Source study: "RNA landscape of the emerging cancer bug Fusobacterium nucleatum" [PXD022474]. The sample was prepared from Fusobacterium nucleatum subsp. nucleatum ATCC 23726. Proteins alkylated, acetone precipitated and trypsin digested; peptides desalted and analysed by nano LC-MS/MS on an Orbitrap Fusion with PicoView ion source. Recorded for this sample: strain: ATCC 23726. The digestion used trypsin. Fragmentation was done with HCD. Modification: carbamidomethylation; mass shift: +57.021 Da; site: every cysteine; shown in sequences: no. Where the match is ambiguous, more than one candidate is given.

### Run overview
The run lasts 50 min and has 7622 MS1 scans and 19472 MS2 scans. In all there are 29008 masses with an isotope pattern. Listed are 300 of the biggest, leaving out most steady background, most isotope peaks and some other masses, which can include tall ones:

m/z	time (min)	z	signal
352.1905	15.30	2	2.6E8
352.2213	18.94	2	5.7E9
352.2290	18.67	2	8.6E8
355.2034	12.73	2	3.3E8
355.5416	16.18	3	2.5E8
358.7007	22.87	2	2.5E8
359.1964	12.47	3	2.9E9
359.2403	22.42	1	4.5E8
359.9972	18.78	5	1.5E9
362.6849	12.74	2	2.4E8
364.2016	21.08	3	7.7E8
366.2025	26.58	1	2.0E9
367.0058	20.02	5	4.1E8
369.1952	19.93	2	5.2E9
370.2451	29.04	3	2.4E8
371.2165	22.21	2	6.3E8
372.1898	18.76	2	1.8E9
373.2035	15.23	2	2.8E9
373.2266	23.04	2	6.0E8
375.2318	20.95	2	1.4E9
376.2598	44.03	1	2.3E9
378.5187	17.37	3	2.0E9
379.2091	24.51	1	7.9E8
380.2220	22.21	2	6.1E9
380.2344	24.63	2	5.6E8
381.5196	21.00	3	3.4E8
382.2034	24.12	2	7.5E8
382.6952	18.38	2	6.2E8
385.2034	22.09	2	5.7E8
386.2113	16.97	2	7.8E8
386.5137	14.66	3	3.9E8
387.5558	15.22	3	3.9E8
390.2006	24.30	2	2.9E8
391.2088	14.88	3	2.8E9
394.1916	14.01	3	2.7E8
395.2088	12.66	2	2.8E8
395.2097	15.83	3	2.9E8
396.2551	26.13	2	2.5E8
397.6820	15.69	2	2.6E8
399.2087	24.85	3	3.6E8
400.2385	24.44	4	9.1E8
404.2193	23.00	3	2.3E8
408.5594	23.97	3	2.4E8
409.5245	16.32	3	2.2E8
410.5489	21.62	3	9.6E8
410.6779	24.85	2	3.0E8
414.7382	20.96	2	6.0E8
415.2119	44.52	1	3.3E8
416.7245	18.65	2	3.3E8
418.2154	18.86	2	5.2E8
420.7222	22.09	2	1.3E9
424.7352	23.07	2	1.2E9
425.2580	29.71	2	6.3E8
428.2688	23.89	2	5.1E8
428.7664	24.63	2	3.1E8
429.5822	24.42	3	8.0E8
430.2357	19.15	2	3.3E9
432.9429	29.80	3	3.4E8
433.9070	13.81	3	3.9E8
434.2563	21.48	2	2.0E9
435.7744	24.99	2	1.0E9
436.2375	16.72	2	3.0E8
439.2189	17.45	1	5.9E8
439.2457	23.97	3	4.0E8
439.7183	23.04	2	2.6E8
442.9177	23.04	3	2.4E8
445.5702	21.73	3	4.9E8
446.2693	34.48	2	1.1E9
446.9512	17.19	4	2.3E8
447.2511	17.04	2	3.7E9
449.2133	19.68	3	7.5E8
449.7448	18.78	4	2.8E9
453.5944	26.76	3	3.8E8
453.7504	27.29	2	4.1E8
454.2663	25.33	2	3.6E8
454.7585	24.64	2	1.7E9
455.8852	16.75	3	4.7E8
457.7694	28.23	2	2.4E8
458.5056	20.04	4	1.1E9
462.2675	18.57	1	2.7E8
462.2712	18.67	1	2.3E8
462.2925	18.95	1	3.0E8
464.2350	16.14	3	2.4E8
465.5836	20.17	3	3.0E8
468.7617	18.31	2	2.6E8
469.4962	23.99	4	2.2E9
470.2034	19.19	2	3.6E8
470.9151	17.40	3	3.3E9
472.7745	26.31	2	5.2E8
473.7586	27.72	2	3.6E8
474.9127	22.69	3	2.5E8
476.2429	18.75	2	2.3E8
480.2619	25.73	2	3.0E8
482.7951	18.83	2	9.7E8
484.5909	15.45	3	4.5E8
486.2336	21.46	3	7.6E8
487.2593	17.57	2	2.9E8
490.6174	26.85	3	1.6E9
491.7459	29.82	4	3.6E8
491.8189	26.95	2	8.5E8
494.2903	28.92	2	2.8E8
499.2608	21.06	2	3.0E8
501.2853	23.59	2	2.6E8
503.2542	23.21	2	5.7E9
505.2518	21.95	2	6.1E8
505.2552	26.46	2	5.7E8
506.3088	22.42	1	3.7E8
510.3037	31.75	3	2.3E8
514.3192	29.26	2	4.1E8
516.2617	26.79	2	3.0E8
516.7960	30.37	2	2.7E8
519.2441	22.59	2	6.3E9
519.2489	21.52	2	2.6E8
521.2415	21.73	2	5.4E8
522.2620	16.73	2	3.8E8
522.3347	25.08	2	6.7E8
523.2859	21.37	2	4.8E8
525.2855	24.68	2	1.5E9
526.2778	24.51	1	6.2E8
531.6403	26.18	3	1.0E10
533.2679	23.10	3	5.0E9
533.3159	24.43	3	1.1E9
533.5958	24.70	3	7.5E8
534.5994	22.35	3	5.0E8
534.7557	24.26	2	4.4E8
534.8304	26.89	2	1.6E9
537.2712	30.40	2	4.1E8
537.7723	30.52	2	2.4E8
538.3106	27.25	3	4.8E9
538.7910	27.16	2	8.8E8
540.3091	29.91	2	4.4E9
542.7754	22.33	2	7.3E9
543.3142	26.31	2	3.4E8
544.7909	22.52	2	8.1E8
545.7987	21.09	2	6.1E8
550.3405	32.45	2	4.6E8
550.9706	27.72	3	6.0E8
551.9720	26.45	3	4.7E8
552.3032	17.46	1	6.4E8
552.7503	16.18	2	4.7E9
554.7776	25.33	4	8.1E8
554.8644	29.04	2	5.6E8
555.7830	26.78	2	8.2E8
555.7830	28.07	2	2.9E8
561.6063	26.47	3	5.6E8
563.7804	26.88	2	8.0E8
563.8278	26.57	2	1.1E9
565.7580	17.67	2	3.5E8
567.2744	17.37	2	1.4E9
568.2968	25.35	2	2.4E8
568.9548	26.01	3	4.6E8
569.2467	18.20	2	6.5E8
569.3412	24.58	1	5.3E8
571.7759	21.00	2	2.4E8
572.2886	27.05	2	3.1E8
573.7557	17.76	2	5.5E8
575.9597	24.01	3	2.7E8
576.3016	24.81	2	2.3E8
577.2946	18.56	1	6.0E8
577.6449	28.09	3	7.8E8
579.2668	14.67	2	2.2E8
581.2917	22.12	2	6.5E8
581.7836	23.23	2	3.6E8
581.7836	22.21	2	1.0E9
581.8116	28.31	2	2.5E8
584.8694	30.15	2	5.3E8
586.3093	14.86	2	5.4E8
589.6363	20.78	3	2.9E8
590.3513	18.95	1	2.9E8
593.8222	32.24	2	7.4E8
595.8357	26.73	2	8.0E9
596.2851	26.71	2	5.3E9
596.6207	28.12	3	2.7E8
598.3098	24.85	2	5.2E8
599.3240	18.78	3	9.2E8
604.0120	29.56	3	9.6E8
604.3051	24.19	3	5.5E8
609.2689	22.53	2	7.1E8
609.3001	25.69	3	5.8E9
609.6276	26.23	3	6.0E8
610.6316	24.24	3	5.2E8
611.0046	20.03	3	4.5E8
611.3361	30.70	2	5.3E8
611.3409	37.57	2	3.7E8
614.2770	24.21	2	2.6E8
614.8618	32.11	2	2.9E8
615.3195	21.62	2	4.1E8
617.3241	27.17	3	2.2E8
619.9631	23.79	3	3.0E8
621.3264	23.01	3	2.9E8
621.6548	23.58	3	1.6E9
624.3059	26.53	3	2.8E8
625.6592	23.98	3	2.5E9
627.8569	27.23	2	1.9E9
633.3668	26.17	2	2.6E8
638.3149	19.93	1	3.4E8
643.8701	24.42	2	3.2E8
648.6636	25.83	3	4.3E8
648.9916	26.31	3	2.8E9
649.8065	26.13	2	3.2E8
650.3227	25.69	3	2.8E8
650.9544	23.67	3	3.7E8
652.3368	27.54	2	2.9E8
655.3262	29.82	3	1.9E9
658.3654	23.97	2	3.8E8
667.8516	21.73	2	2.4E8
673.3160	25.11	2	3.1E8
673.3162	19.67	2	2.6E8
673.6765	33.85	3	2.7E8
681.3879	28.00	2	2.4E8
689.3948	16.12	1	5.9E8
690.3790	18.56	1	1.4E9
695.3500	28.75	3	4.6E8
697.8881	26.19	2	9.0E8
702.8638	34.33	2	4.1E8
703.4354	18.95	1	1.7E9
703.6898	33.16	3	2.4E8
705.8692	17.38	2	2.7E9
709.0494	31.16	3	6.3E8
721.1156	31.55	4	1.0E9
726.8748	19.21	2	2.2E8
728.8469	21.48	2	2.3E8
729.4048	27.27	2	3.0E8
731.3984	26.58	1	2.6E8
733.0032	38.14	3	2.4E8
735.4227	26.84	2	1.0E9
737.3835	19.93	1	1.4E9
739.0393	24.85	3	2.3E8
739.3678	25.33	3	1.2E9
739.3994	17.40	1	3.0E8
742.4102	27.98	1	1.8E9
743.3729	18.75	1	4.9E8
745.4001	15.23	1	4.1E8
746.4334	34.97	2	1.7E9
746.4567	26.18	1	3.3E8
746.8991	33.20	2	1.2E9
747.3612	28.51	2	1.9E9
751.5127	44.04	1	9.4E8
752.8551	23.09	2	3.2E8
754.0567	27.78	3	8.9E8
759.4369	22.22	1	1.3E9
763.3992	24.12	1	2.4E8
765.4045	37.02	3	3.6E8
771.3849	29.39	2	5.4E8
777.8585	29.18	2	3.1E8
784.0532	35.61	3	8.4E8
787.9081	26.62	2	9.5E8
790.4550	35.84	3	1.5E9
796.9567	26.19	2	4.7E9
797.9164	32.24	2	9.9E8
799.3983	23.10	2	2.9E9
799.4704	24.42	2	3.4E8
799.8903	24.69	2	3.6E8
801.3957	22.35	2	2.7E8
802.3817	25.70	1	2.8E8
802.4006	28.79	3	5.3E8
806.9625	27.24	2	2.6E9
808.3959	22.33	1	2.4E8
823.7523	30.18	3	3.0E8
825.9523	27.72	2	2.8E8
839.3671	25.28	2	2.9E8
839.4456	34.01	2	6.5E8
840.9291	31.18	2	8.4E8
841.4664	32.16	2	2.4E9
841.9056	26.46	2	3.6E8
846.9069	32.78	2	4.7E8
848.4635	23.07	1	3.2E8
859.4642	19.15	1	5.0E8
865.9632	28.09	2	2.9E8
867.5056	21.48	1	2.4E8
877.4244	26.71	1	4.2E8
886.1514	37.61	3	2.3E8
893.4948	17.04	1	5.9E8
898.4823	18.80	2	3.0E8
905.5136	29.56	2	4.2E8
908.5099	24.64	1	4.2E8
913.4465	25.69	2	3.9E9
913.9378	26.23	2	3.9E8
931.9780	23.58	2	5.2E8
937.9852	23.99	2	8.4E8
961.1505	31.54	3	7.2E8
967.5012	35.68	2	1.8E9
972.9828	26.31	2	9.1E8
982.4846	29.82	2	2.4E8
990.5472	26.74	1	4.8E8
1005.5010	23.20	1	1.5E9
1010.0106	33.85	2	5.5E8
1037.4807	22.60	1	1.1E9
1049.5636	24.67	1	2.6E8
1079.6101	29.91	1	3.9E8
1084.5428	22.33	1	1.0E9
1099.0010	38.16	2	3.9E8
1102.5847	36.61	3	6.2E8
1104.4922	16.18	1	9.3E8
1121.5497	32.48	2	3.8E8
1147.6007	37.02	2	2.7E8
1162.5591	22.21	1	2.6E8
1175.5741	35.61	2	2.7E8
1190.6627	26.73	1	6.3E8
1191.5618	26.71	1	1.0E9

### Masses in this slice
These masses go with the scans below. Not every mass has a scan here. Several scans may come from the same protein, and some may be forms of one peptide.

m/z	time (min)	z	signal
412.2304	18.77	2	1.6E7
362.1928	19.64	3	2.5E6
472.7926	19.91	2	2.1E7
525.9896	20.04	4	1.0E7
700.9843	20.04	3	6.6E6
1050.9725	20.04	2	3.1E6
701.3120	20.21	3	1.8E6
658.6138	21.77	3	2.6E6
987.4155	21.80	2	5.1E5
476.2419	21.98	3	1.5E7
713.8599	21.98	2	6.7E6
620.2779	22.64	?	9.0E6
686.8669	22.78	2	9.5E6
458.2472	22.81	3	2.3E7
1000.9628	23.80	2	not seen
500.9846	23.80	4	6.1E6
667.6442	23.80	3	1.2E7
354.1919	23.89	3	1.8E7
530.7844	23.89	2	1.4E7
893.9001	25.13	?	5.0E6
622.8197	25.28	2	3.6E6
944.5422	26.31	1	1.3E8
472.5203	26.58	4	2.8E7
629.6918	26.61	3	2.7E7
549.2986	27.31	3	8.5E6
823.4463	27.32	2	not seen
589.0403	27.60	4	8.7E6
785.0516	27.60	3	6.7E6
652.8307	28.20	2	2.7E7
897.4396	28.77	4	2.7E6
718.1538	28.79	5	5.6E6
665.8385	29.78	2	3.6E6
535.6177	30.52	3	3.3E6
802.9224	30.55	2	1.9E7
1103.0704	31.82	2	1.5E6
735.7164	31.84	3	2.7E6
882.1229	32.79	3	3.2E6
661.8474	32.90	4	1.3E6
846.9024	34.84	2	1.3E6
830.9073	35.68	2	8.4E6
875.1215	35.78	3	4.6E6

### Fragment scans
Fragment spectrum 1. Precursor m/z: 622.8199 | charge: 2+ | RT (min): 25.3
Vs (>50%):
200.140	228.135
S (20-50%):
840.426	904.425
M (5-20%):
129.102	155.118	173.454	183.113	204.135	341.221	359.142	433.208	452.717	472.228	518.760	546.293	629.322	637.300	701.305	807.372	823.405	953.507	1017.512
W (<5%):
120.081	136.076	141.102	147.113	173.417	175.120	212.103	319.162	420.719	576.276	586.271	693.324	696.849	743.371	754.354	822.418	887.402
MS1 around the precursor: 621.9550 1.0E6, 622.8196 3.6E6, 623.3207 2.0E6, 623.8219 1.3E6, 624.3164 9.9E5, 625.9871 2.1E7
Matched peaks: 129.10 y1-H2O; 147.11 y1; 200.14 a2; 204.14 y2; 212.10 internal PN; 228.14 b2; 319.16 y3; 341.22 b3; 359.14 internal PNM(ox); 420.72 y8-CH4SO 2+; 433.21 y4; 452.72 y8 2+; 472.23 internal IPNM(ox); 546.29 y5; 586.27 internal PNM(ox)LN; 693.32 y6; 743.37 y7-CH4SO; 807.37 y7; 840.43 y8-CH4SO; 887.40 y8-NH3; 904.43 y8; 953.51 y9-CH4SO; 1017.51 y9
Sequences that fit:
* NIIPNM(ox)LNDGK, probability 0.99
Protein: Glucose-1-phosphate adenylyltransferase (glgC, Q8RF63)

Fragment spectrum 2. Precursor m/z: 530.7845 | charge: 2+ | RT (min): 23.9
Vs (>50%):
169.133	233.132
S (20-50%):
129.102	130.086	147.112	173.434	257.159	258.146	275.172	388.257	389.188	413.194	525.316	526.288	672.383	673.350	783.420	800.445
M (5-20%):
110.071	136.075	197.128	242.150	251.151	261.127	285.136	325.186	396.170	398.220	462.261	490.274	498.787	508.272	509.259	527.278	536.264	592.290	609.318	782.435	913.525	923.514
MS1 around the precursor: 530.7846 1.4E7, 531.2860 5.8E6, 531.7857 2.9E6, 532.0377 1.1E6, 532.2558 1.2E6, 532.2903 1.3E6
Matched peaks: 110.07 H immonium; 129.10 y1-H2O; 130.09 y1-NH3; 147.11 y1; 197.13 b2-CH4SO; 233.13 a2; 242.15 internal LQ; 251.15 internal HI; 258.15 y2-NH3; 261.13 b2; 275.17 y2; 285.14 internal FH; 325.19 b3-CH4SO; 388.26 y3; 389.19 b3; 398.22 internal FHI; 413.19 internal QFH; 498.79 precursor-CH4SO 2+; 525.32 y4; 536.26 b4; 609.32 b5-CH4SO; 672.38 y5; 783.42 y6-NH3; 800.45 y6; 913.53 y7
Sequences that fit:
* M(ox)LQFHIQK, probability 0.99
Protein: Glucose-1-phosphate adenylyltransferase (glgC, Q8RF63)

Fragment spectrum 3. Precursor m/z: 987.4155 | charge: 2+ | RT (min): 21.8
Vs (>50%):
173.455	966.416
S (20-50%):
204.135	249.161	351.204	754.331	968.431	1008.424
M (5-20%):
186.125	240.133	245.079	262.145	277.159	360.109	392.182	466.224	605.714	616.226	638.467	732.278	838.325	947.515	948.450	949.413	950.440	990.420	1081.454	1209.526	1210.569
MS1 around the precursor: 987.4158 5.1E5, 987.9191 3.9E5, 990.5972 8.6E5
Matched peaks: 186.13 y2-H2O; 204.14 y2; 245.08 internal DE; 249.16 a2; 277.16 b2; 351.20 y3; 392.18 b3; 466.22 y4; 616.23 internal PN(deam)SSND; 754.33 y7; 966.42 y9; 990.42 b8-H2O; 1008.42 b8; 1081.45 y10; 1209.53 y11
Sequences that fit:
* YLDEDEKDPN(deam)SSNDFGK, probability 0.70
* YLDEDEKDPNSSN(deam)DFGK, probability 0.30
The doubt is over which residue is modified.
Protein: Glucose-1-phosphate adenylyltransferase (glgC, Q8RF63)

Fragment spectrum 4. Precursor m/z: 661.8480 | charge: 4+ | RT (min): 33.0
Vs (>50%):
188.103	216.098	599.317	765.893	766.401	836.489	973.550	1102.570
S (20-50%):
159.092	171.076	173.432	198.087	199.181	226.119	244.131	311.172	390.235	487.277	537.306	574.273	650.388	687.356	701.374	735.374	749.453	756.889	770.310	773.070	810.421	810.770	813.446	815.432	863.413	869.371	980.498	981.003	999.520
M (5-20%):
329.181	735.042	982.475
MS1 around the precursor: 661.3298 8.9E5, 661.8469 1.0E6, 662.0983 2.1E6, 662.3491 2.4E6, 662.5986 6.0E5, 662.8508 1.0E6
Matched peaks: 188.10 a2; 198.09 b2-H2O; 216.10 b2; 244.13 internal DK; 311.17 b3-H2O; 329.18 b3; 390.24 y4; 487.28 y9 2+; 537.31 y5; 650.39 y6; 701.37 y13 2+; 735.04 y20 3+; 735.37 y20 3+ 13C; 749.45 y7; 756.89 y14-H2O 2+; 765.89 y14 2+; 766.40 y14 2+ 13C; 815.43 y15 2+; 836.49 y8; 973.55 y9; 980.50 y18 2+; 981.00 y18 2+ 13C
Sequences that fit:
* NTLIDKGCIVEGEIEHSVIFSGVK, probability 0.99
Protein: Glucose-1-phosphate adenylyltransferase (glgC, Q8RF63)

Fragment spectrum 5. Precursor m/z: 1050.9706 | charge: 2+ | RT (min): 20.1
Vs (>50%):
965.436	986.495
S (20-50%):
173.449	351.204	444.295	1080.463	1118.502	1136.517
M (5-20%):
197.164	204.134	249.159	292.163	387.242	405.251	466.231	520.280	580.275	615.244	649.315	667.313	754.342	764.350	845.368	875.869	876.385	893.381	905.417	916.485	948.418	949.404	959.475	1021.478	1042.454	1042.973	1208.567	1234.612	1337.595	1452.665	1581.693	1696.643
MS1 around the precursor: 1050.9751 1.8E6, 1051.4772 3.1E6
Matched peaks: 204.13 y2; 292.16 b2; 351.20 y3; 387.24 b3-H2O; 405.25 b3; 466.23 y4; 520.28 b4; 580.28 y5; 615.24 internal PNSSND; 649.32 b5; 667.31 y6; 754.34 y7; 764.35 b6; 875.87 b15 2+; 893.38 b7; 948.42 y9-NH3; 949.40 b16 2+; 965.44 y9; 1021.48 b8; 1042.45 precursor-NH3 2+; 1080.46 y10; 1118.50 b9-H2O; 1136.52 b9; 1208.57 y11; 1337.60 y12; 1581.69 y14
Sequences that fit:
* KYLDEDEKDPNSSNDFGK, probability 0.99
Protein: Glucose-1-phosphate adenylyltransferase (glgC, Q8RF63)

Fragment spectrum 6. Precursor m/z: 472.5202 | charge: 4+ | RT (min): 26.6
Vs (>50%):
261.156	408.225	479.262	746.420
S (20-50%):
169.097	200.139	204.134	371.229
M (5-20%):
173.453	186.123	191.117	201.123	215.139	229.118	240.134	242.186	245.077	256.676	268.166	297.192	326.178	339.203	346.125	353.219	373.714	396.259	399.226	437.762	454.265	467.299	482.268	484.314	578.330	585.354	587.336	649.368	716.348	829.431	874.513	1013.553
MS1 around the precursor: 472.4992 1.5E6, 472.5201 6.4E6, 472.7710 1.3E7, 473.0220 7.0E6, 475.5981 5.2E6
Matched peaks: 169.10 internal PA; 186.12 y2-H2O; 200.14 internal AK; 201.12 internal DL-CO; 204.13 y2; 215.14 internal LT; 229.12 internal DL; 240.13 y5 2+; 242.19 b2; 245.08 internal ED; 261.16 y3; 268.17 internal PAV; 297.19 internal AKP; 339.20 internal PAVA; 346.13 internal TED; 353.22 b3-H2O; 371.23 b3; 373.71 y8 2+; 396.26 internal KPAV; 408.23 y4; 437.76 y9 2+; 479.26 y5; 484.31 b4; 578.33 y6; 587.34 y12 2+; 649.37 y7; 746.42 y8; 829.43 b7; 874.51 y9; 1013.55 b9
Sequences that fit:
* LKELTEDLAKPAVAFGGK, probability 0.50
* LKELTEDIAKPAVAFGGK, probability 0.50
Mass alone cannot separate the I and L versions.
Protein: Glucose-1-phosphate adenylyltransferase (glgC, Q8RF63)

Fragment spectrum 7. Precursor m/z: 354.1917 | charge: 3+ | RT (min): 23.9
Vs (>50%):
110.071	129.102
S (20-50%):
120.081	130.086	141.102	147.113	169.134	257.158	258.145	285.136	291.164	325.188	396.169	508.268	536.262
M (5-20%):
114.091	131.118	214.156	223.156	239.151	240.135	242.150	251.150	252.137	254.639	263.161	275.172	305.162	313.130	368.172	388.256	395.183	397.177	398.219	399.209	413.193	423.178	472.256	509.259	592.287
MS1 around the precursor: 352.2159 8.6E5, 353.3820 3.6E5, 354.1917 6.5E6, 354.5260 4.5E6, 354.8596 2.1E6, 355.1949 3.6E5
The same neutral mass as scan 2, at another charge and at about the same time. The peaks in common include scan 2's y1, y2 and y3.
Matched peaks: 110.07 H immonium; 120.08 F immonium; 129.10 y1-H2O; 130.09 y1-NH3; 147.11 y1; 258.15 y2-NH3; 263.16 y4 2+; 275.17 y2; 325.19 b3-CH4SO; 388.26 y3; 398.22 internal FHI; 413.19 internal QFH; 472.26 b4-CH4SO
Sequences that fit:
* M(ox)LQFHIQK, probability 0.99
Protein: Glucose-1-phosphate adenylyltransferase (glgC, Q8RF63)

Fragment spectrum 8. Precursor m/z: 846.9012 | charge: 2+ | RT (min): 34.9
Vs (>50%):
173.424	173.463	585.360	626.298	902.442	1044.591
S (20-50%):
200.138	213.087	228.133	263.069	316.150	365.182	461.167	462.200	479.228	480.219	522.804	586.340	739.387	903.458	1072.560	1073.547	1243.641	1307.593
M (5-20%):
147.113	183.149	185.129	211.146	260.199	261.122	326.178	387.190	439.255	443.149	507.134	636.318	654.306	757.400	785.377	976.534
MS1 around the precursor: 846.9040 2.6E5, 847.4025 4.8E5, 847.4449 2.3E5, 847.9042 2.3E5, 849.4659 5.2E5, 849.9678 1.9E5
Matched peaks: 147.11 y1; 316.15 b3; 365.18 y2; 387.19 b4; 462.20 y3-NH3; 479.23 y3; 626.30 y4; 739.39 y5; 902.44 y6; 1072.56 y8
Sequences that fit:
* SDLASM(ox)GIYIFNW(diox)K, probability 0.85
* another sequence or form, probability 0.15
Protein: Glucose-1-phosphate adenylyltransferase (glgC, Q8RF63)

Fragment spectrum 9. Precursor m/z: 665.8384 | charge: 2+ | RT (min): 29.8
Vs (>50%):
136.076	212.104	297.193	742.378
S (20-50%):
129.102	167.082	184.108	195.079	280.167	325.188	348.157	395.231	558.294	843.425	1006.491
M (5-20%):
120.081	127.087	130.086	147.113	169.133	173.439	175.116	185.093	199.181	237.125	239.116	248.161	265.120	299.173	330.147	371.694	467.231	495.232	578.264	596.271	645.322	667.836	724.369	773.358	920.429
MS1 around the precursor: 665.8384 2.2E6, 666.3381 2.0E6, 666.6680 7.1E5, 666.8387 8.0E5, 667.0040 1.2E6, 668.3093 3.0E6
Matched peaks: 120.08 F immonium; 127.09 a1; 129.10 y1-H2O; 130.09 y1-NH3; 136.08 Y immonium; 147.11 y1; 167.08 internal PS-H2O; 184.11 a2; 185.09 internal PS; 195.08 b2-NH3; 212.10 b2; 237.13 internal YT-CO; 248.16 y2; 265.12 internal YT; 297.19 a3; 325.19 b3; 330.15 internal PSY-H2O; 348.16 internal PSY; 371.69 y6 2+; 395.23 y3; 495.23 y8-NH3 2+; 558.29 y4; 596.27 internal PSYFT; 645.32 y5; 724.37 y6-H2O; 742.38 y6; 843.43 y7; 1006.49 y8
Sequences that fit:
* (+26)-QGIYTPSYFTK, probability 0.90
Protein: Glucose-1-phosphate adenylyltransferase (glgC, Q8RF63)

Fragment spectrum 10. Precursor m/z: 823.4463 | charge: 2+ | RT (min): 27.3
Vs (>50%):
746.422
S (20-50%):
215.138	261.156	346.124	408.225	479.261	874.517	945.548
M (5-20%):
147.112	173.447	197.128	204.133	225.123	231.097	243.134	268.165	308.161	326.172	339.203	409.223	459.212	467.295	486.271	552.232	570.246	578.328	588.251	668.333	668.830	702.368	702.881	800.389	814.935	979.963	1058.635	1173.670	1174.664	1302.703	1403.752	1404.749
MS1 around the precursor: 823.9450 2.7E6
Matched peaks: 147.11 y1; 204.13 y2; 215.14 a2; 225.12 b2-H2O; 231.10 internal TE; 243.13 b2; 261.16 y3; 268.17 internal PAV; 326.17 b3-H2O; 339.20 internal PAVA; 346.12 internal TED; 408.23 y4; 479.26 y5; 486.27 internal PAVAF; 570.25 b5-H2O; 578.33 y6; 588.25 b5; 746.42 y8; 814.94 precursor-NH3 2+; 874.52 y9; 945.55 y10; 1058.64 y11; 1173.67 y12; 1174.66 y12 13C; 1302.70 y13; 1403.75 y14; 1404.75 y14 13C
Sequences that fit:
* ELTEDLAKPAVAFGGK, probability 0.50
* ELTEDIAKPAVAFGGK, probability 0.50
Mass alone cannot separate the I and L versions.
Protein: Glucose-1-phosphate adenylyltransferase (glgC, Q8RF63)

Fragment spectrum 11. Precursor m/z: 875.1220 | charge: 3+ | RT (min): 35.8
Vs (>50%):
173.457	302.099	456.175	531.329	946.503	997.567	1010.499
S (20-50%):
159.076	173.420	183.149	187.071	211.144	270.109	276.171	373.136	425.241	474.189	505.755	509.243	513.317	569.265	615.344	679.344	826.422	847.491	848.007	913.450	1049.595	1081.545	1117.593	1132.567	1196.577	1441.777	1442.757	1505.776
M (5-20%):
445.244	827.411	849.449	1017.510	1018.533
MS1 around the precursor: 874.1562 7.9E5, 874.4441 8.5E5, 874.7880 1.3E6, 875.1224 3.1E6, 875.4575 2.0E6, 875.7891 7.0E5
Matched peaks: 159.08 a2; 183.15 internal PL-CO; 187.07 b2; 211.14 internal PL; 276.17 internal FK; 302.10 b3; 373.14 b4; 425.24 internal PLVD; 445.24 y4-CH4SO; 456.18 b5-H2O; 474.19 b5; 505.76 y9 2+; 509.24 y4; 569.27 b6-H2O; 679.34 y6; 826.42 y7; 849.45 y8-CH4SO; 913.45 y8; 946.50 y9-CH4SO; 1010.50 y9; 1018.53 b10; 1081.55 y10; 1117.59 b11; 1132.57 y11-CH4SO; 1196.58 y11; 1441.78 y14-CH4SO; 1505.78 y14
Sequences that fit:
* DADATIGVFKVPLVDAPSFGIM(ox)NTK at M+1, probability 0.99
Protein: Glucose-1-phosphate adenylyltransferase (glgC, Q8RF63)

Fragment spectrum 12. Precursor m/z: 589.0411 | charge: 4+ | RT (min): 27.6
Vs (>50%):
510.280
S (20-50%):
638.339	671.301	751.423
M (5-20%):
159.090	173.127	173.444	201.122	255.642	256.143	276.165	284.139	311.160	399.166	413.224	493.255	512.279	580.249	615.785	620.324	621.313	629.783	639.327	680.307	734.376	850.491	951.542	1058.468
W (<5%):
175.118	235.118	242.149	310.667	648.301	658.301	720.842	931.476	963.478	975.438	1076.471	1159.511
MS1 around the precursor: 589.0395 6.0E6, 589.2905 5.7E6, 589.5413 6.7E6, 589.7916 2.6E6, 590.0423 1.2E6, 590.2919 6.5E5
Matched peaks: 159.09 W immonium; 173.13 internal VT-CO; 175.12 y1; 201.12 internal VT; 235.12 internal PH; 242.15 internal LQ; 255.64 y4 2+; 256.14 internal PW-CO; 276.17 y2; 284.14 internal PW; 310.67 y5-H2O 2+; 311.16 y5-NH3 2+; 399.17 internal PWD; 413.22 y3; 493.26 y4-NH3; 510.28 y4; 620.32 y5-H2O; 621.31 y5-NH3; 638.34 y5; 751.42 y6; 850.49 y7; 931.48 y17-CH4SO 2+; 951.54 y8; 963.48 y17 2+
Sequences that fit:
* GSPWDLDRM(ox)DGGVTVLQPHTR, probability 0.90
Protein: Glucose-1-phosphate adenylyltransferase (glgC, Q8RF63)

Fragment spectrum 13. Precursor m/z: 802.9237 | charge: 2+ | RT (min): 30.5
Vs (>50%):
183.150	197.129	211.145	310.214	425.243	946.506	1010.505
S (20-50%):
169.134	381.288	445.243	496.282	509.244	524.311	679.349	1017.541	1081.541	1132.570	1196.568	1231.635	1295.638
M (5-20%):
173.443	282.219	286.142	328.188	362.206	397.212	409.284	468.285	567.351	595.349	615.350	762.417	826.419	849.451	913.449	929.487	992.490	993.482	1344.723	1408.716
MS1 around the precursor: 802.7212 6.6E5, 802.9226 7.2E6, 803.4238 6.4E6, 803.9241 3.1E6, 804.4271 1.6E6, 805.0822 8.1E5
Matched peaks: 169.13 a2; 183.15 internal PL-CO; 197.13 b2; 211.15 internal PL; 282.22 a3; 286.14 internal VDA; 310.21 b3; 328.19 internal LVD; 362.21 y3; 381.29 a4; 409.28 b4; 425.24 internal PLVD; 445.24 y4-CH4SO; 496.28 internal PLVDA; 509.24 y4; 524.31 b5; 567.35 a6; 595.35 b6; 615.35 y6-CH4SO; 679.35 y6; 762.42 y7-CH4SO; 826.42 y7; 849.45 y8-CH4SO; 913.45 y8; 946.51 y9-CH4SO; 992.49 y9-H2O; 993.48 y9-NH3; 1010.51 y9; 1017.54 y10-CH4SO; 1081.54 y10; 1132.57 y11-CH4SO; 1196.57 y11; 1231.64 y12-CH4SO; 1295.64 y12; 1344.72 y13-CH4SO; 1408.72 y13
Sequences that fit:
* VPLVDAPSFGIM(ox)NTK, probability 0.99
Protein: Glucose-1-phosphate adenylyltransferase (glgC, Q8RF63)

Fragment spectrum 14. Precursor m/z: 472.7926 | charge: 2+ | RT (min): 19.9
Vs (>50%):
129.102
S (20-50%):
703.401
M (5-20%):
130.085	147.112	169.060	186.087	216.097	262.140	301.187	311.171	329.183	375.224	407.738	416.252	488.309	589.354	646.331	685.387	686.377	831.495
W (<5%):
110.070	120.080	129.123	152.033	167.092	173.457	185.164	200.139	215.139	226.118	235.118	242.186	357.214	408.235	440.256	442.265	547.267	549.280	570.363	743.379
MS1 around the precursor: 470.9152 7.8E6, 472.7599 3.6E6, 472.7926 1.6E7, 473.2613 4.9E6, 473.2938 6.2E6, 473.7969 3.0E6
Matched peaks: 129.10 y1-H2O; 130.09 y1-NH3; 147.11 y1; 215.14 internal TL; 216.10 internal NT; 242.19 b2; 262.14 y2; 311.17 internal NTL-H2O; 329.18 internal NTL; 357.21 y3-H2O; 375.22 y3; 407.74 y7-NH3 2+; 416.25 y7 2+; 440.26 b4-NH3; 442.27 internal NTLI; 488.31 y4; 570.36 b5; 589.35 y5; 685.39 y6-H2O; 686.38 y6-NH3; 703.40 y6; 831.50 y7
Sequences that fit:
* IKNTLIDK, probability 0.99
Protein: Glucose-1-phosphate adenylyltransferase (glgC, Q8RF63)

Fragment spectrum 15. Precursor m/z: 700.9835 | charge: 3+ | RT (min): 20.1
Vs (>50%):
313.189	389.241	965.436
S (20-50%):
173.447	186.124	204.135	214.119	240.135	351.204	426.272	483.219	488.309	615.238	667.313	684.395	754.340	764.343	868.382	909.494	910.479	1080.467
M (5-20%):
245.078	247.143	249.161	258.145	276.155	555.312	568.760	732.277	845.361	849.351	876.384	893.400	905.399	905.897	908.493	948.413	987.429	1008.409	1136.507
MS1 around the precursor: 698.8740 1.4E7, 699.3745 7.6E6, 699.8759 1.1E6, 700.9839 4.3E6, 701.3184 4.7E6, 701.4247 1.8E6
The same neutral mass as scan 5, in a different charge state and at about the same time. The peaks in common include scan 5's b7, b9, y2, y3, y6, y7, y9 and y10.
Matched peaks: 186.12 y2-H2O; 204.14 y2; 351.20 y3; 483.22 y9 2+; 568.76 b9 2+; 615.24 internal PNSSND; 667.31 y6; 754.34 y7; 764.34 b6; 868.38 y8; 893.40 b7; 905.40 y16 2+; 905.90 y16 2+ 13C; 948.41 y9-NH3; 965.44 y9; 1080.47 y10; 1136.51 b9
Sequences that fit:
* KYLDEDEKDPNSSNDFGK, probability 0.99
Protein: Glucose-1-phosphate adenylyltransferase (glgC, Q8RF63)

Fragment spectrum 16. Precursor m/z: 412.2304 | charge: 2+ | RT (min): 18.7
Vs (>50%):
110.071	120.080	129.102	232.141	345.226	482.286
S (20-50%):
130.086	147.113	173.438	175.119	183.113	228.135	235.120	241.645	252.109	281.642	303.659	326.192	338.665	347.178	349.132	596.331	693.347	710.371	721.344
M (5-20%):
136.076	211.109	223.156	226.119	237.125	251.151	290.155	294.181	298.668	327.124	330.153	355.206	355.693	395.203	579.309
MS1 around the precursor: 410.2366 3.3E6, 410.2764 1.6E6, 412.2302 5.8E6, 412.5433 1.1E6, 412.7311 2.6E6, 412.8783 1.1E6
Matched peaks: 110.07 H immonium; 175.12 y1; 211.11 b2-NH3; 223.16 internal HI-CO; 228.14 b2; 232.14 y2; 241.65 y4 2+; 251.15 internal HI; 252.11 internal NH; 290.16 y5-NH3 2+; 298.67 y5 2+; 345.23 y3; 347.18 y6-NH3 2+; 355.69 y6 2+; 482.29 y4; 596.33 y5; 693.35 y6-NH3; 710.37 y6
Sequences that fit:
* LNNHIGR, probability 0.99
Protein: Glucose-1-phosphate adenylyltransferase (glgC, Q8RF63)

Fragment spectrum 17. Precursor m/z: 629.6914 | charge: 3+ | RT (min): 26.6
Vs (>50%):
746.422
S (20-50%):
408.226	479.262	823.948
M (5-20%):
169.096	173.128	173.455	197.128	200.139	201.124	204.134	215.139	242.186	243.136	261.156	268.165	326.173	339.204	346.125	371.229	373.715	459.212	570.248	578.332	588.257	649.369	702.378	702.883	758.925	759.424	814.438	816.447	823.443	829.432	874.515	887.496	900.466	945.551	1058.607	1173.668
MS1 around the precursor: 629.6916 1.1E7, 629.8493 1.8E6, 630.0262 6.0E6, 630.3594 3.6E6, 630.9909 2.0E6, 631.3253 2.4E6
Matched peaks: 169.10 internal PA; 197.13 internal LT-H2O; 200.14 internal AK; 204.13 y2; 215.14 internal LT; 242.19 b2; 243.14 internal EL; 261.16 y3; 268.17 internal PAV; 339.20 internal PAVA; 346.13 internal TED; 371.23 b3; 373.72 y8 2+; 408.23 y4; 459.21 internal LTED; 479.26 y5; 578.33 y6; 649.37 y7; 702.38 y14 2+; 702.88 y14 2+ 13C; 746.42 y8; 758.93 y15 2+; 759.42 y15 2+ 13C; 814.44 y16-H2O 2+; 823.44 y16 2+; 823.95 y16 2+ 13C; 829.43 b7; 874.52 y9; 887.50 y17 2+; 945.55 y10; 1173.67 y12
Sequences that fit:
* LKELTEDLAKPAVAFGGK, probability 0.50
* LKELTEDIAKPAVAFGGK, probability 0.50
Mass alone cannot separate the I and L versions.
Protein: Glucose-1-phosphate adenylyltransferase (glgC, Q8RF63)

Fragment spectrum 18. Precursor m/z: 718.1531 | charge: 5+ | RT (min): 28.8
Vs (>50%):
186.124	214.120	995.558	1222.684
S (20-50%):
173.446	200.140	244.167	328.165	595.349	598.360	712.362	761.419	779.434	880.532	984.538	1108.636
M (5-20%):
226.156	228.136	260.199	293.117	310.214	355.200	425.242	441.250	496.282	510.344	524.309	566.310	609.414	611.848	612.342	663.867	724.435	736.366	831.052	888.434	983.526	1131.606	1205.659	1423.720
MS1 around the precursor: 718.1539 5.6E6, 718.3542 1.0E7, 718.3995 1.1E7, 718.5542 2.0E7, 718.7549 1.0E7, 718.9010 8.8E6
Against scan 13, this peptide measures about 1981.90 Da heavier. The peaks in common include that scan's b3, b5 and b6.
Matched peaks: 226.16 y2-H2O; 244.17 y2; 310.21 b3; 355.20 y3-H2O; 425.24 internal PLVD; 496.28 internal PLVDA; 524.31 b5; 566.31 y9 2+; 595.35 b6; 598.36 y5; 712.36 y11 2+; 761.42 b8-H2O; 779.43 b8; 831.05 y20 3+; 983.53 b10; 984.54 y8; 1131.61 y9; 1423.72 y11
Sequences that fit:
* VPLVDAPSFGIM(ox)NTKDDM(ox)SIYEFEEKPKEPK, probability 0.90
Protein: Glucose-1-phosphate adenylyltransferase (glgC, Q8RF63)

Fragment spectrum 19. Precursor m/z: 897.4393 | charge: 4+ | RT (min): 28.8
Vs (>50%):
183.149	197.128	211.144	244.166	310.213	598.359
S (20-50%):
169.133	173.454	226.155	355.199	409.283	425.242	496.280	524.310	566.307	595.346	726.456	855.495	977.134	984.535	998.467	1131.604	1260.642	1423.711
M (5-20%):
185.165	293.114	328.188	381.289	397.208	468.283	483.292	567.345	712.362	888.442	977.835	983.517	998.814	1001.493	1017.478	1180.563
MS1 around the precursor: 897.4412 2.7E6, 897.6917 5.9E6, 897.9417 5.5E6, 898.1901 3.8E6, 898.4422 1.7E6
The same neutral mass as scan 18, at another charge and at about the same time. Recurring here: that scan's b10, y2, y5, y8, y9, y9 2+, y11 and y11 2+.
Matched peaks: 169.13 a2; 183.15 internal PL-CO; 197.13 b2; 211.14 internal PL; 226.16 y2-H2O; 244.17 y2; 293.11 internal YE; 310.21 b3; 328.19 internal LVD; 355.20 y3-H2O; 381.29 a4; 409.28 b4; 425.24 internal PLVD; 483.29 y4-H2O; 496.28 internal PLVDA; 524.31 b5; 566.31 y9 2+; 595.35 b6; 598.36 y5; 712.36 y11 2+; 726.46 y6; 855.50 y7; 983.52 b10; 984.54 y8; 1017.48 b19-NH3 2+; 1131.60 y9; 1260.64 y10; 1423.71 y11
Sequences that fit:
* VPLVDAPSFGIM(ox)NTKDDM(ox)SIYEFEEKPKEPK, probability 0.90
Protein: Glucose-1-phosphate adenylyltransferase (glgC, Q8RF63)

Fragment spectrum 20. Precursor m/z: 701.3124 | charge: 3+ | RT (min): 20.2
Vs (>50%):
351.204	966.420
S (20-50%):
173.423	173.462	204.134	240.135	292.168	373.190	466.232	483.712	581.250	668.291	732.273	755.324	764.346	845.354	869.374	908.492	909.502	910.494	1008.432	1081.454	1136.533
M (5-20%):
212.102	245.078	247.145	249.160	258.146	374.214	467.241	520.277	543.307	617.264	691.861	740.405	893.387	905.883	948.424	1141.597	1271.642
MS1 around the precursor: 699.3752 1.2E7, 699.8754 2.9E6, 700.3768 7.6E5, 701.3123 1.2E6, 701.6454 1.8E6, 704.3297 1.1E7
Relative to scan 15, the neutral mass is about 0.99 Da heavier. Shared peaks include that scan's b6, b7, y2 and y3. Moved by the same mass, divided by the ion's charge: scan 15's y6 to 668.29, y7 to 755.32, y8 to 869.37, y9 to 966.42, y9 2+ to 483.71.
Matched peaks: 204.13 y2; 212.10 internal PN; 240.14 internal EK-H2O; 245.08 internal DE; 258.15 internal EK; 292.17 b2; 351.20 y3; 466.23 y4; 483.71 y9 2+; 520.28 b4; 581.25 y5; 668.29 y6; 755.32 y7; 764.35 b6; 869.37 y8; 893.39 b7; 905.88 y16 2+; 948.42 y9-H2O; 966.42 y9; 1081.45 y10; 1136.53 b9
Sequences that fit:
* KYLDEDEKDPNSSN(deam)DFGK, probability 0.98
Protein: Glucose-1-phosphate adenylyltransferase (glgC, Q8RF63)

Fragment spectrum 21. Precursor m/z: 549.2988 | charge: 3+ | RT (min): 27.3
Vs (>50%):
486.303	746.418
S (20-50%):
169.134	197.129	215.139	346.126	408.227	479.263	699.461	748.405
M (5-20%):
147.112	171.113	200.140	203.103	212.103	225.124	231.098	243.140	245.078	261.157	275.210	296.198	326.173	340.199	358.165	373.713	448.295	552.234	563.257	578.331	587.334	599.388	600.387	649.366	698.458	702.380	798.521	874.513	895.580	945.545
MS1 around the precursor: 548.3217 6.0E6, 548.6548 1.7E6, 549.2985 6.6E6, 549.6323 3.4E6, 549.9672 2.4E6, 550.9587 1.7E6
Matched peaks: 147.11 y1; 171.11 internal AV; 200.14 internal AK; 203.10 internal TE-CO; 215.14 a2; 225.12 b2-H2O; 231.10 internal TE; 245.08 internal ED; 261.16 y3; 326.17 b3-H2O; 346.13 internal TED; 373.71 y8 2+; 408.23 y4; 479.26 y5; 578.33 y6; 587.33 y12 2+; 649.37 y7; 702.38 y14 2+; 746.42 y8; 874.51 y9; 945.55 y10
Sequences that fit:
* ELTEDLAKPAVAFGGK, probability 0.50
* ELTEDIAKPAVAFGGK, probability 0.50
Mass alone cannot separate the I and L versions.
Protein: Glucose-1-phosphate adenylyltransferase (glgC, Q8RF63)

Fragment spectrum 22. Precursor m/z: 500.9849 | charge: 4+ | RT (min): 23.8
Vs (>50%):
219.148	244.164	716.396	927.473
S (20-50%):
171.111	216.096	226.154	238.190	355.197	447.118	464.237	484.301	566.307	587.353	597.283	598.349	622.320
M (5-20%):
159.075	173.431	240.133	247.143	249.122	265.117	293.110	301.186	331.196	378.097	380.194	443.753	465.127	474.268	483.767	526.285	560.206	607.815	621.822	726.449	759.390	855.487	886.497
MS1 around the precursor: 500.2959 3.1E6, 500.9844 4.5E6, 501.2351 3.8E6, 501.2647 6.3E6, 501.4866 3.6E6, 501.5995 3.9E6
Against scan 19, this peptide measures about 1585.82 Da lighter. The peaks in common include that scan's y2, y5, y6, y7 and y9 2+.
Matched peaks: 226.15 y2-H2O; 244.16 y2; 355.20 y3-H2O; 378.10 b3; 447.12 b4-H2O; 465.13 b4; 483.77 y8-H2O 2+; 560.21 b5-H2O; 566.31 y9 2+; 598.35 y5; 621.82 y10-H2O 2+; 622.32 y10-NH3 2+; 726.45 y6; 855.49 y7
Sequences that fit:
* DDM(ox)SIYEFEEKPKEPK, probability 0.90
Protein: Glucose-1-phosphate adenylyltransferase (glgC, Q8RF63)

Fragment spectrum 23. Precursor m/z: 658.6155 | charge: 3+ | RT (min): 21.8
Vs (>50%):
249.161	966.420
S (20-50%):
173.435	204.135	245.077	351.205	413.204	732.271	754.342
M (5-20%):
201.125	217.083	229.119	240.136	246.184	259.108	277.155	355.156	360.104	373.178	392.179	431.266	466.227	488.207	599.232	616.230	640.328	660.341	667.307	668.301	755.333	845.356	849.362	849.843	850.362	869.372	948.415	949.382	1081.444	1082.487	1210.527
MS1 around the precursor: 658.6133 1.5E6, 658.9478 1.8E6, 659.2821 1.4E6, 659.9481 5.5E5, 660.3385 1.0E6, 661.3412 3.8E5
Against scan 20, this peptide measures about 128.09 Da lighter. Recurring here: that scan's y2, y3, y4, y8, y9 and y10. Shifted by that mass: that scan's b4 to 392.18 (b3 here).
Matched peaks: 201.13 internal LD-CO; 204.14 y2; 217.08 internal DE-CO; 229.12 internal LD; 245.08 internal DE; 249.16 a2; 277.16 b2; 351.21 y3; 360.10 internal DED; 392.18 b3; 466.23 y4; 667.31 y6; 754.34 y7; 869.37 y8; 948.42 y9-H2O; 949.38 y9-NH3; 966.42 y9; 1081.44 y10
Sequences that fit:
* YLDEDEKDPN(deam)SSNDFGK, probability 0.90
* YLDEDEKDPNSSN(deam)DFGK, probability 0.05
The doubt is over which residue is modified.
Protein: Glucose-1-phosphate adenylyltransferase (glgC, Q8RF63)

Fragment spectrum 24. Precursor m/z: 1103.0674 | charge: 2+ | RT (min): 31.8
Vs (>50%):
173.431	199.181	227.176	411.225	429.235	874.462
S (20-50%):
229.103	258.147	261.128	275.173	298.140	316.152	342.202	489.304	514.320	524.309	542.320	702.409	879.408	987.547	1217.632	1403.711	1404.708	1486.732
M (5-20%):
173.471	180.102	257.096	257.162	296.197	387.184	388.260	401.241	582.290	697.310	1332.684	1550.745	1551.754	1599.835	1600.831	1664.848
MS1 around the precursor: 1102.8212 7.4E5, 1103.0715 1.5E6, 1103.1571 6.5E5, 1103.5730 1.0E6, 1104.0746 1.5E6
Matched peaks: 199.18 a2; 227.18 b2; 257.16 y2-H2O; 258.15 y2-NH3; 261.13 internal IM(ox); 275.17 y2; 298.14 internal IDS-H2O; 316.15 internal IDS; 342.20 b3; 388.26 y3; 401.24 a4; 411.23 b4-H2O; 429.24 b4; 489.30 y4; 524.31 b5-H2O; 542.32 b5; 702.41 y6; 874.46 y8; 987.55 y9; 1217.63 y11; 1332.68 y12; 1403.71 y13; 1404.71 y13 13C; 1486.73 y14-CH4SO; 1550.75 y14; 1551.75 y14 13C; 1599.84 y15-CH4SO; 1600.83 y15-CH4SO 13C
Sequences that fit:
* IIDSIIM(ox)ADTEIGDNVTIQK, probability 0.99
Protein: Glucose-1-phosphate adenylyltransferase (glgC, Q8RF63)

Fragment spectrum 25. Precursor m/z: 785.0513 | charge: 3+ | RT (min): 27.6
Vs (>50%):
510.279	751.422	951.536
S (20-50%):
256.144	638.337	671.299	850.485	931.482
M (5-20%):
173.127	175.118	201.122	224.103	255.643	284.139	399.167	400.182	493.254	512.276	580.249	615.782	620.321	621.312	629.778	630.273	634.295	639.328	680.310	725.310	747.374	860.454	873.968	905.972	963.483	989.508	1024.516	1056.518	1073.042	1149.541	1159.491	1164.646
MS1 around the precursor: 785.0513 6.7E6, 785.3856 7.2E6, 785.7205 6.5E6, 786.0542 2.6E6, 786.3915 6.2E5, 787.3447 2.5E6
Same neutral mass as scan 12, in a different charge state and at about the same time. The peaks in common include that scan's y1, y4, y4 2+, y5, y6, y7, y8 and y17 2+.
Matched peaks: 173.13 internal VT-CO; 175.12 y1; 201.12 internal VT; 224.10 b3-H2O; 255.64 y4 2+; 256.14 internal PW-CO; 284.14 internal PW; 399.17 internal PWD; 493.25 y4-NH3; 510.28 y4; 620.32 y5-H2O; 621.31 y5-NH3; 638.34 y5; 751.42 y6; 850.49 y7; 873.97 y16-CH4SO 2+; 905.97 y16 2+; 931.48 y17-CH4SO 2+; 951.54 y8; 963.48 y17 2+; 1024.52 y18-CH4SO 2+; 1056.52 y18 2+; 1164.65 y11
Sequences that fit:
* GSPWDLDRM(ox)DGGVTVLQPHTR, probability 0.99
Protein: Glucose-1-phosphate adenylyltransferase (glgC, Q8RF63)

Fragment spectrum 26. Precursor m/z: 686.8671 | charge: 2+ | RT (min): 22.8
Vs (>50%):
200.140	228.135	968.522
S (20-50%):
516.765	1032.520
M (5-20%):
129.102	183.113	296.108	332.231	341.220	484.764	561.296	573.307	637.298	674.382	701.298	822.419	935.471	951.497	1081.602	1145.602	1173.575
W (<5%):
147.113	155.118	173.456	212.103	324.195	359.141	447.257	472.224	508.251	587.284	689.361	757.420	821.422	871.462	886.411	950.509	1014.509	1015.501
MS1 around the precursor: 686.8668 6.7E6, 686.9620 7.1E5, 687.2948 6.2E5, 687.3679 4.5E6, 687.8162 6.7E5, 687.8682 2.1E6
Compared with scan 1, this peptide measures about 128.09 Da heavier. Recurring here: scan 1's b2, b3 and y1. Moved by the same mass: that scan's y2 to 332.23 (y3 here), y3 to 447.26 (y4 here), y4 to 561.30 (y5 here), y5 to 674.38 (y6 here), y6 to 821.42 (y7 here).
Matched peaks: 129.10 y1-H2O; 147.11 y1; 200.14 a2; 212.10 internal PN; 228.14 b2; 324.20 b3-NH3; 332.23 y3; 341.22 b3; 359.14 internal PNM(ox); 447.26 y4; 472.22 internal IPNM(ox); 484.76 y9-CH4SO 2+; 508.25 y9-NH3 2+; 516.77 y9 2+; 561.30 y5; 573.31 y10 2+; 674.38 y6; 701.30 internal PNM(ox)LND; 757.42 y7-CH4SO; 821.42 y7; 871.46 y8-CH4SO; 935.47 y8; 968.52 y9-CH4SO; 1014.51 y9-H2O; 1015.50 y9-NH3; 1032.52 y9; 1081.60 y10-CH4SO; 1145.60 y10
Sequences that fit:
* NIIPNM(ox)LNDGKK, probability 0.99
Protein: Glucose-1-phosphate adenylyltransferase (glgC, Q8RF63)

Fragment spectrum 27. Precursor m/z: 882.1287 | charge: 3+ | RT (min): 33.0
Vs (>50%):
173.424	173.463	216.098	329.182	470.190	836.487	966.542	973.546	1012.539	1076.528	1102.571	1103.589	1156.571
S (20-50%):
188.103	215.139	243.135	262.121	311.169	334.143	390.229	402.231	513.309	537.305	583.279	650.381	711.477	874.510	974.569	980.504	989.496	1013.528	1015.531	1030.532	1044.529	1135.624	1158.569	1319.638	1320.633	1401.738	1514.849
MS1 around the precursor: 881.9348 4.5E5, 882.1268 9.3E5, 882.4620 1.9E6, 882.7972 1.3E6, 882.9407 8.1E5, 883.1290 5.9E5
The same neutral mass as scan 4, at another charge and at about the same time. Shared peaks include that scan's b2, b3, y4, y5, y6, y8, y9 and y18 2+.
Matched peaks: 188.10 a2; 216.10 b2; 311.17 b3-H2O; 329.18 b3; 390.23 y4; 537.31 y5; 650.38 y6; 836.49 y8; 973.55 y9; 980.50 y18 2+; 989.50 b18-NH3 2+; 1015.53 b9; 1044.53 y19 2+; 1102.57 y10; 1401.74 y13
Sequences that fit:
* NTLIDKGCIVEGEIEHSVIFSGVK, probability 0.99
Protein: Glucose-1-phosphate adenylyltransferase (glgC, Q8RF63)

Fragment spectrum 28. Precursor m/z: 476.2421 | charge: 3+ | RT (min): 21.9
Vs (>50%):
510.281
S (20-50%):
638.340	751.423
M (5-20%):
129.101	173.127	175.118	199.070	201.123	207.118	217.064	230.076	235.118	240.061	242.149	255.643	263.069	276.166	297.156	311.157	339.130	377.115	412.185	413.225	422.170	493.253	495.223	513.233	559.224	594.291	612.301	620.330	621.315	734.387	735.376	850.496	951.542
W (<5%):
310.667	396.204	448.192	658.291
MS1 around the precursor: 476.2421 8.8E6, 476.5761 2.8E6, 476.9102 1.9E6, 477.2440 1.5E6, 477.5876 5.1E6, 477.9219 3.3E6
Compared with scan 25, this peptide measures about 926.43 Da lighter. Recurring here: that scan's y1, y4, y4 2+, y5, y6, y7 and y8.
Matched peaks: 173.13 internal VT-CO; 175.12 y1; 199.07 b2-CH4SO; 201.12 internal VT; 207.12 y3 2+; 230.08 internal DGG; 235.12 internal PH; 242.15 internal LQ; 255.64 y4 2+; 263.07 b2; 276.17 y2; 310.67 y5-H2O 2+; 311.16 y5-NH3 2+; 377.12 b4; 396.20 y3-NH3; 412.19 b5-CH4SO; 413.23 y3; 493.25 y4-NH3; 510.28 y4; 513.23 b6-CH4SO; 559.22 b6-H2O; 612.30 b7-CH4SO; 620.33 y5-H2O; 621.32 y5-NH3; 638.34 y5; 658.29 b7-H2O; 734.39 y6-NH3; 751.42 y6; 850.50 y7; 951.54 y8
Sequences that fit:
* M(ox)DGGVTVLQPHTR, probability 0.99
Protein: Glucose-1-phosphate adenylyltransferase (glgC, Q8RF63)

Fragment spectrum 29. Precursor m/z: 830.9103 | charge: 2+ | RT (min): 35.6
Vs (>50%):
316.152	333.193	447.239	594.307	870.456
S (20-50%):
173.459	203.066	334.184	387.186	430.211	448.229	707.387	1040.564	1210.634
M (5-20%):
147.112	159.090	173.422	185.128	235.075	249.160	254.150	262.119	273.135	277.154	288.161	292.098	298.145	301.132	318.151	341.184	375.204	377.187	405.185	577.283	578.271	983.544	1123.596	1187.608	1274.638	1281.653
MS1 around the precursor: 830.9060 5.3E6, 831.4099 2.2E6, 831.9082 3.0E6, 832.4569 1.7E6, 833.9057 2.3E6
Against scan 8, this peptide measures about 31.98 Da lighter. The peaks in common include that scan's b3, b4 and y1. Moved by the same mass: scan 8's y2 to 333.19, y3 to 447.24, y4 to 594.31, y6 to 870.46, y8 to 1040.56.
Matched peaks: 147.11 y1; 159.09 W immonium; 185.13 internal LA; 203.07 b2; 235.08 internal SM(ox); 249.16 internal IY-CO; 262.12 internal FN; 273.14 internal NW-CO; 277.15 internal IY; 288.16 a3; 292.10 internal SM(ox)G; 298.15 b3-H2O; 301.13 internal NW; 316.15 b3; 318.15 internal M(ox)GI; 333.19 y2; 375.20 internal IFN; 387.19 b4; 405.19 internal SM(ox)GI; 430.21 y3-NH3; 447.24 y3; 577.28 y4-NH3; 594.31 y4; 707.39 y5; 870.46 y6; 983.54 y7; 1040.56 y8; 1123.60 y9-CH4SO; 1187.61 y9; 1210.63 y10-CH4SO; 1274.64 y10
Sequences that fit:
* SDLASM(ox)GIYIFNWK, probability 0.99
Protein: Glucose-1-phosphate adenylyltransferase (glgC, Q8RF63)

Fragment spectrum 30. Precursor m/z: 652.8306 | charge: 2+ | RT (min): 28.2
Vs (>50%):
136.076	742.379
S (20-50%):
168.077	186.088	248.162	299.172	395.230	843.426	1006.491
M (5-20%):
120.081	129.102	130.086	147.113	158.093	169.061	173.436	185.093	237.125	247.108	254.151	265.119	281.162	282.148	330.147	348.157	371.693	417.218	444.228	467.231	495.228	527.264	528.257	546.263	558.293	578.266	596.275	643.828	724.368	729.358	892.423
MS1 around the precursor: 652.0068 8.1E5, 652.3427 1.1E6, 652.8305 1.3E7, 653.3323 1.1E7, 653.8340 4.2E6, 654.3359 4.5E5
Relative to scan 9, the neutral mass is about 26.02 Da lighter. The peaks in common include that scan's y1, y2, y3, y4, y6, y6 2+, y7 and y8. Moved by the same mass: that scan's b2 to 186.09, b3 to 299.17.
Matched peaks: 120.08 F immonium; 129.10 y1-H2O; 130.09 y1-NH3; 136.08 Y immonium; 147.11 y1; 158.09 a2; 168.08 b2-H2O; 169.06 b2-NH3; 185.09 internal PS; 186.09 b2; 237.13 internal YT-CO; 247.11 internal YT-H2O; 248.16 y2; 265.12 internal YT; 281.16 b3-H2O; 282.15 b3-NH3; 299.17 b3; 330.15 internal PSY-H2O; 348.16 internal PSY; 371.69 y6 2+; 395.23 y3; 444.23 b4-H2O; 495.23 internal PSYF; 546.26 b5-NH3; 558.29 y4; 596.28 internal PSYFT; 643.83 precursor-H2O 2+; 724.37 y6-H2O; 729.36 b7-H2O; 742.38 y6; 843.43 y7; 892.42 b8-H2O; 1006.49 y8
Sequences that fit:
* QGIYTPSYFTK, probability 0.99
Protein: Glucose-1-phosphate adenylyltransferase (glgC, Q8RF63)

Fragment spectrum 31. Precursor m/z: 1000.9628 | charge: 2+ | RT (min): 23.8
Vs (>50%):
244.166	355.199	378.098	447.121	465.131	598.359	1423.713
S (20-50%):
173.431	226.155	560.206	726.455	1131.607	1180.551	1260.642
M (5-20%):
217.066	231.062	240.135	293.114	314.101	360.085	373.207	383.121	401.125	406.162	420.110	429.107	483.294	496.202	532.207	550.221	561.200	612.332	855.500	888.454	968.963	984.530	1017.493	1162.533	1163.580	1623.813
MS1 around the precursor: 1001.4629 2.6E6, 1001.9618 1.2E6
Same neutral mass as scan 22, at another charge and at about the same time. The peaks in common include scan 22's b3, b4, y2, y5, y6 and y7.
Matched peaks: 226.16 y2-H2O; 231.06 b2; 244.17 y2; 293.11 internal YE; 314.10 b3-CH4SO; 355.20 y3-H2O; 360.09 b3-H2O; 373.21 y3; 378.10 b3; 406.16 internal EFE; 447.12 b4-H2O; 465.13 b4; 483.29 y4-H2O; 560.21 b5-H2O; 598.36 y5; 726.46 y6; 855.50 y7; 968.96 precursor-CH4SO 2+; 984.53 y8; 1131.61 y9; 1260.64 y10; 1423.71 y11; 1623.81 y13
Sequences that fit:
* DDM(ox)SIYEFEEKPKEPK, probability 0.99
Protein: Glucose-1-phosphate adenylyltransferase (glgC, Q8RF63)

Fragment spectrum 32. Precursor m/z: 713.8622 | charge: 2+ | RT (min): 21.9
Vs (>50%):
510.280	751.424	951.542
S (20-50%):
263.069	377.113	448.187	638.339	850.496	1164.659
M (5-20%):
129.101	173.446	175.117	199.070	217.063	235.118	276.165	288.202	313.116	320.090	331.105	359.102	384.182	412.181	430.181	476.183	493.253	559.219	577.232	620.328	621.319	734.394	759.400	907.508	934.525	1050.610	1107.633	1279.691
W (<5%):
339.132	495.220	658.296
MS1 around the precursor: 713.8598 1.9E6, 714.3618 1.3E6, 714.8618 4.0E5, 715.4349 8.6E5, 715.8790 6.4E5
Same neutral mass as scan 28, in a different charge state and at about the same time. Recurring here: that scan's b4, y1, y2, y4, y5, y6, y7 and y8.
Matched peaks: 175.12 y1; 235.12 internal PH; 263.07 b2; 276.17 y2; 313.12 b4-CH4SO; 320.09 b3; 359.10 b4-H2O; 377.11 b4; 448.19 a5; 476.18 b5; 493.25 y4-NH3; 510.28 y4; 559.22 b6-H2O; 577.23 b6; 620.33 y5-H2O; 621.32 y5-NH3; 638.34 y5; 658.30 b7-H2O; 734.39 y6-NH3; 751.42 y6; 850.50 y7; 934.53 y8-NH3; 951.54 y8; 1050.61 y9; 1107.63 y10; 1164.66 y11; 1279.69 y12
Sequences that fit:
* M(ox)DGGVTVLQPHTR, probability 0.99
Protein: Glucose-1-phosphate adenylyltransferase (glgC, Q8RF63)

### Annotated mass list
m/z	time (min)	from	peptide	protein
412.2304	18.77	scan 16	LNNHIGR	glgC
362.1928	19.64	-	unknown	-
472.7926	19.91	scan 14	IKNTLIDK	glgC
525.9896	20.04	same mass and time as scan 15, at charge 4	KYLDEDEKDPNSSNDFGK	glgC
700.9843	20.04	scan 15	KYLDEDEKDPNSSNDFGK	glgC
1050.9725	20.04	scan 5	KYLDEDEKDPNSSNDFGK	glgC
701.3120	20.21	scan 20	KYLDEDEKDPNSSN(deam)DFGK	glgC
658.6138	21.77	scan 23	YLDEDEKDPN(deam)SSNDFGK (site uncertain)	glgC
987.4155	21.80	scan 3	YLDEDEKDPN(deam)SSNDFGK (site uncertain)	glgC
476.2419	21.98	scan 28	M(ox)DGGVTVLQPHTR	glgC
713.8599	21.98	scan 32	M(ox)DGGVTVLQPHTR	glgC
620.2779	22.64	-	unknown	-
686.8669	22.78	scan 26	NIIPNM(ox)LNDGKK	glgC
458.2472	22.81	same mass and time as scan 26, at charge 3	NIIPNM(ox)LNDGKK	glgC
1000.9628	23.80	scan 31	DDM(ox)SIYEFEEKPKEPK	glgC
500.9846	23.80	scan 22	DDM(ox)SIYEFEEKPKEPK	glgC
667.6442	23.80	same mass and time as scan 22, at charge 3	DDM(ox)SIYEFEEKPKEPK	glgC
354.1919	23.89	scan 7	M(ox)LQFHIQK	glgC
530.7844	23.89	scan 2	M(ox)LQFHIQK	glgC
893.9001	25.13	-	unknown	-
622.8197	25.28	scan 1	NIIPNM(ox)LNDGK	glgC
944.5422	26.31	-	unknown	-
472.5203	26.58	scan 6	LKELTEDLAKPAVAFGGK (I or L uncertain)	glgC
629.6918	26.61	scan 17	LKELTEDLAKPAVAFGGK (I or L uncertain)	glgC
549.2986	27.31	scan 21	ELTEDLAKPAVAFGGK (I or L uncertain)	glgC
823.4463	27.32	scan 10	ELTEDLAKPAVAFGGK (I or L uncertain)	glgC
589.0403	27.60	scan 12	GSPWDLDRM(ox)DGGVTVLQPHTR	glgC
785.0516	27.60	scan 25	GSPWDLDRM(ox)DGGVTVLQPHTR	glgC
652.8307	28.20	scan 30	QGIYTPSYFTK	glgC
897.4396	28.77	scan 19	VPLVDAPSFGIM(ox)NTKDDM(ox)SIYEFEEKPKEPK	glgC
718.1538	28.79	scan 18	VPLVDAPSFGIM(ox)NTKDDM(ox)SIYEFEEKPKEPK	glgC
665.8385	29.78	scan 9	(+26)-QGIYTPSYFTK	glgC
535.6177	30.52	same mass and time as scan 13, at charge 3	VPLVDAPSFGIM(ox)NTK	glgC
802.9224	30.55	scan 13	VPLVDAPSFGIM(ox)NTK	glgC
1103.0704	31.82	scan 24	IIDSIIM(ox)ADTEIGDNVTIQK	glgC
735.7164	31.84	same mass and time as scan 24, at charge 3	IIDSIIM(ox)ADTEIGDNVTIQK	glgC
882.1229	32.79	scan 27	NTLIDKGCIVEGEIEHSVIFSGVK	glgC
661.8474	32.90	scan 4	NTLIDKGCIVEGEIEHSVIFSGVK	glgC
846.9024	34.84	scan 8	SDLASM(ox)GIYIFNW(diox)K	glgC
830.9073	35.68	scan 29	SDLASM(ox)GIYIFNWK	glgC
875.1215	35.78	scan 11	DADATIGVFKVPLVDAPSFGIM(ox)NTK at M+1	glgC

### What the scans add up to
- Scans 1, 2, 3, 4, 5, 6, 7, 8, 9, 10, 11, 12, 13, 14, 15, 16, 17, 18, 19, 20, 21, 22, 23, 24, 25, 26, 27, 28, 29, 30, 31 and 32: 19 peptides of Glucose-1-phosphate adenylyltransferase (glgC, Q8RF63). These scans cover residues 21-38, 68-95, 141-203, 207-236, 282-292, 296-321 and 328-347 of its 384 residues.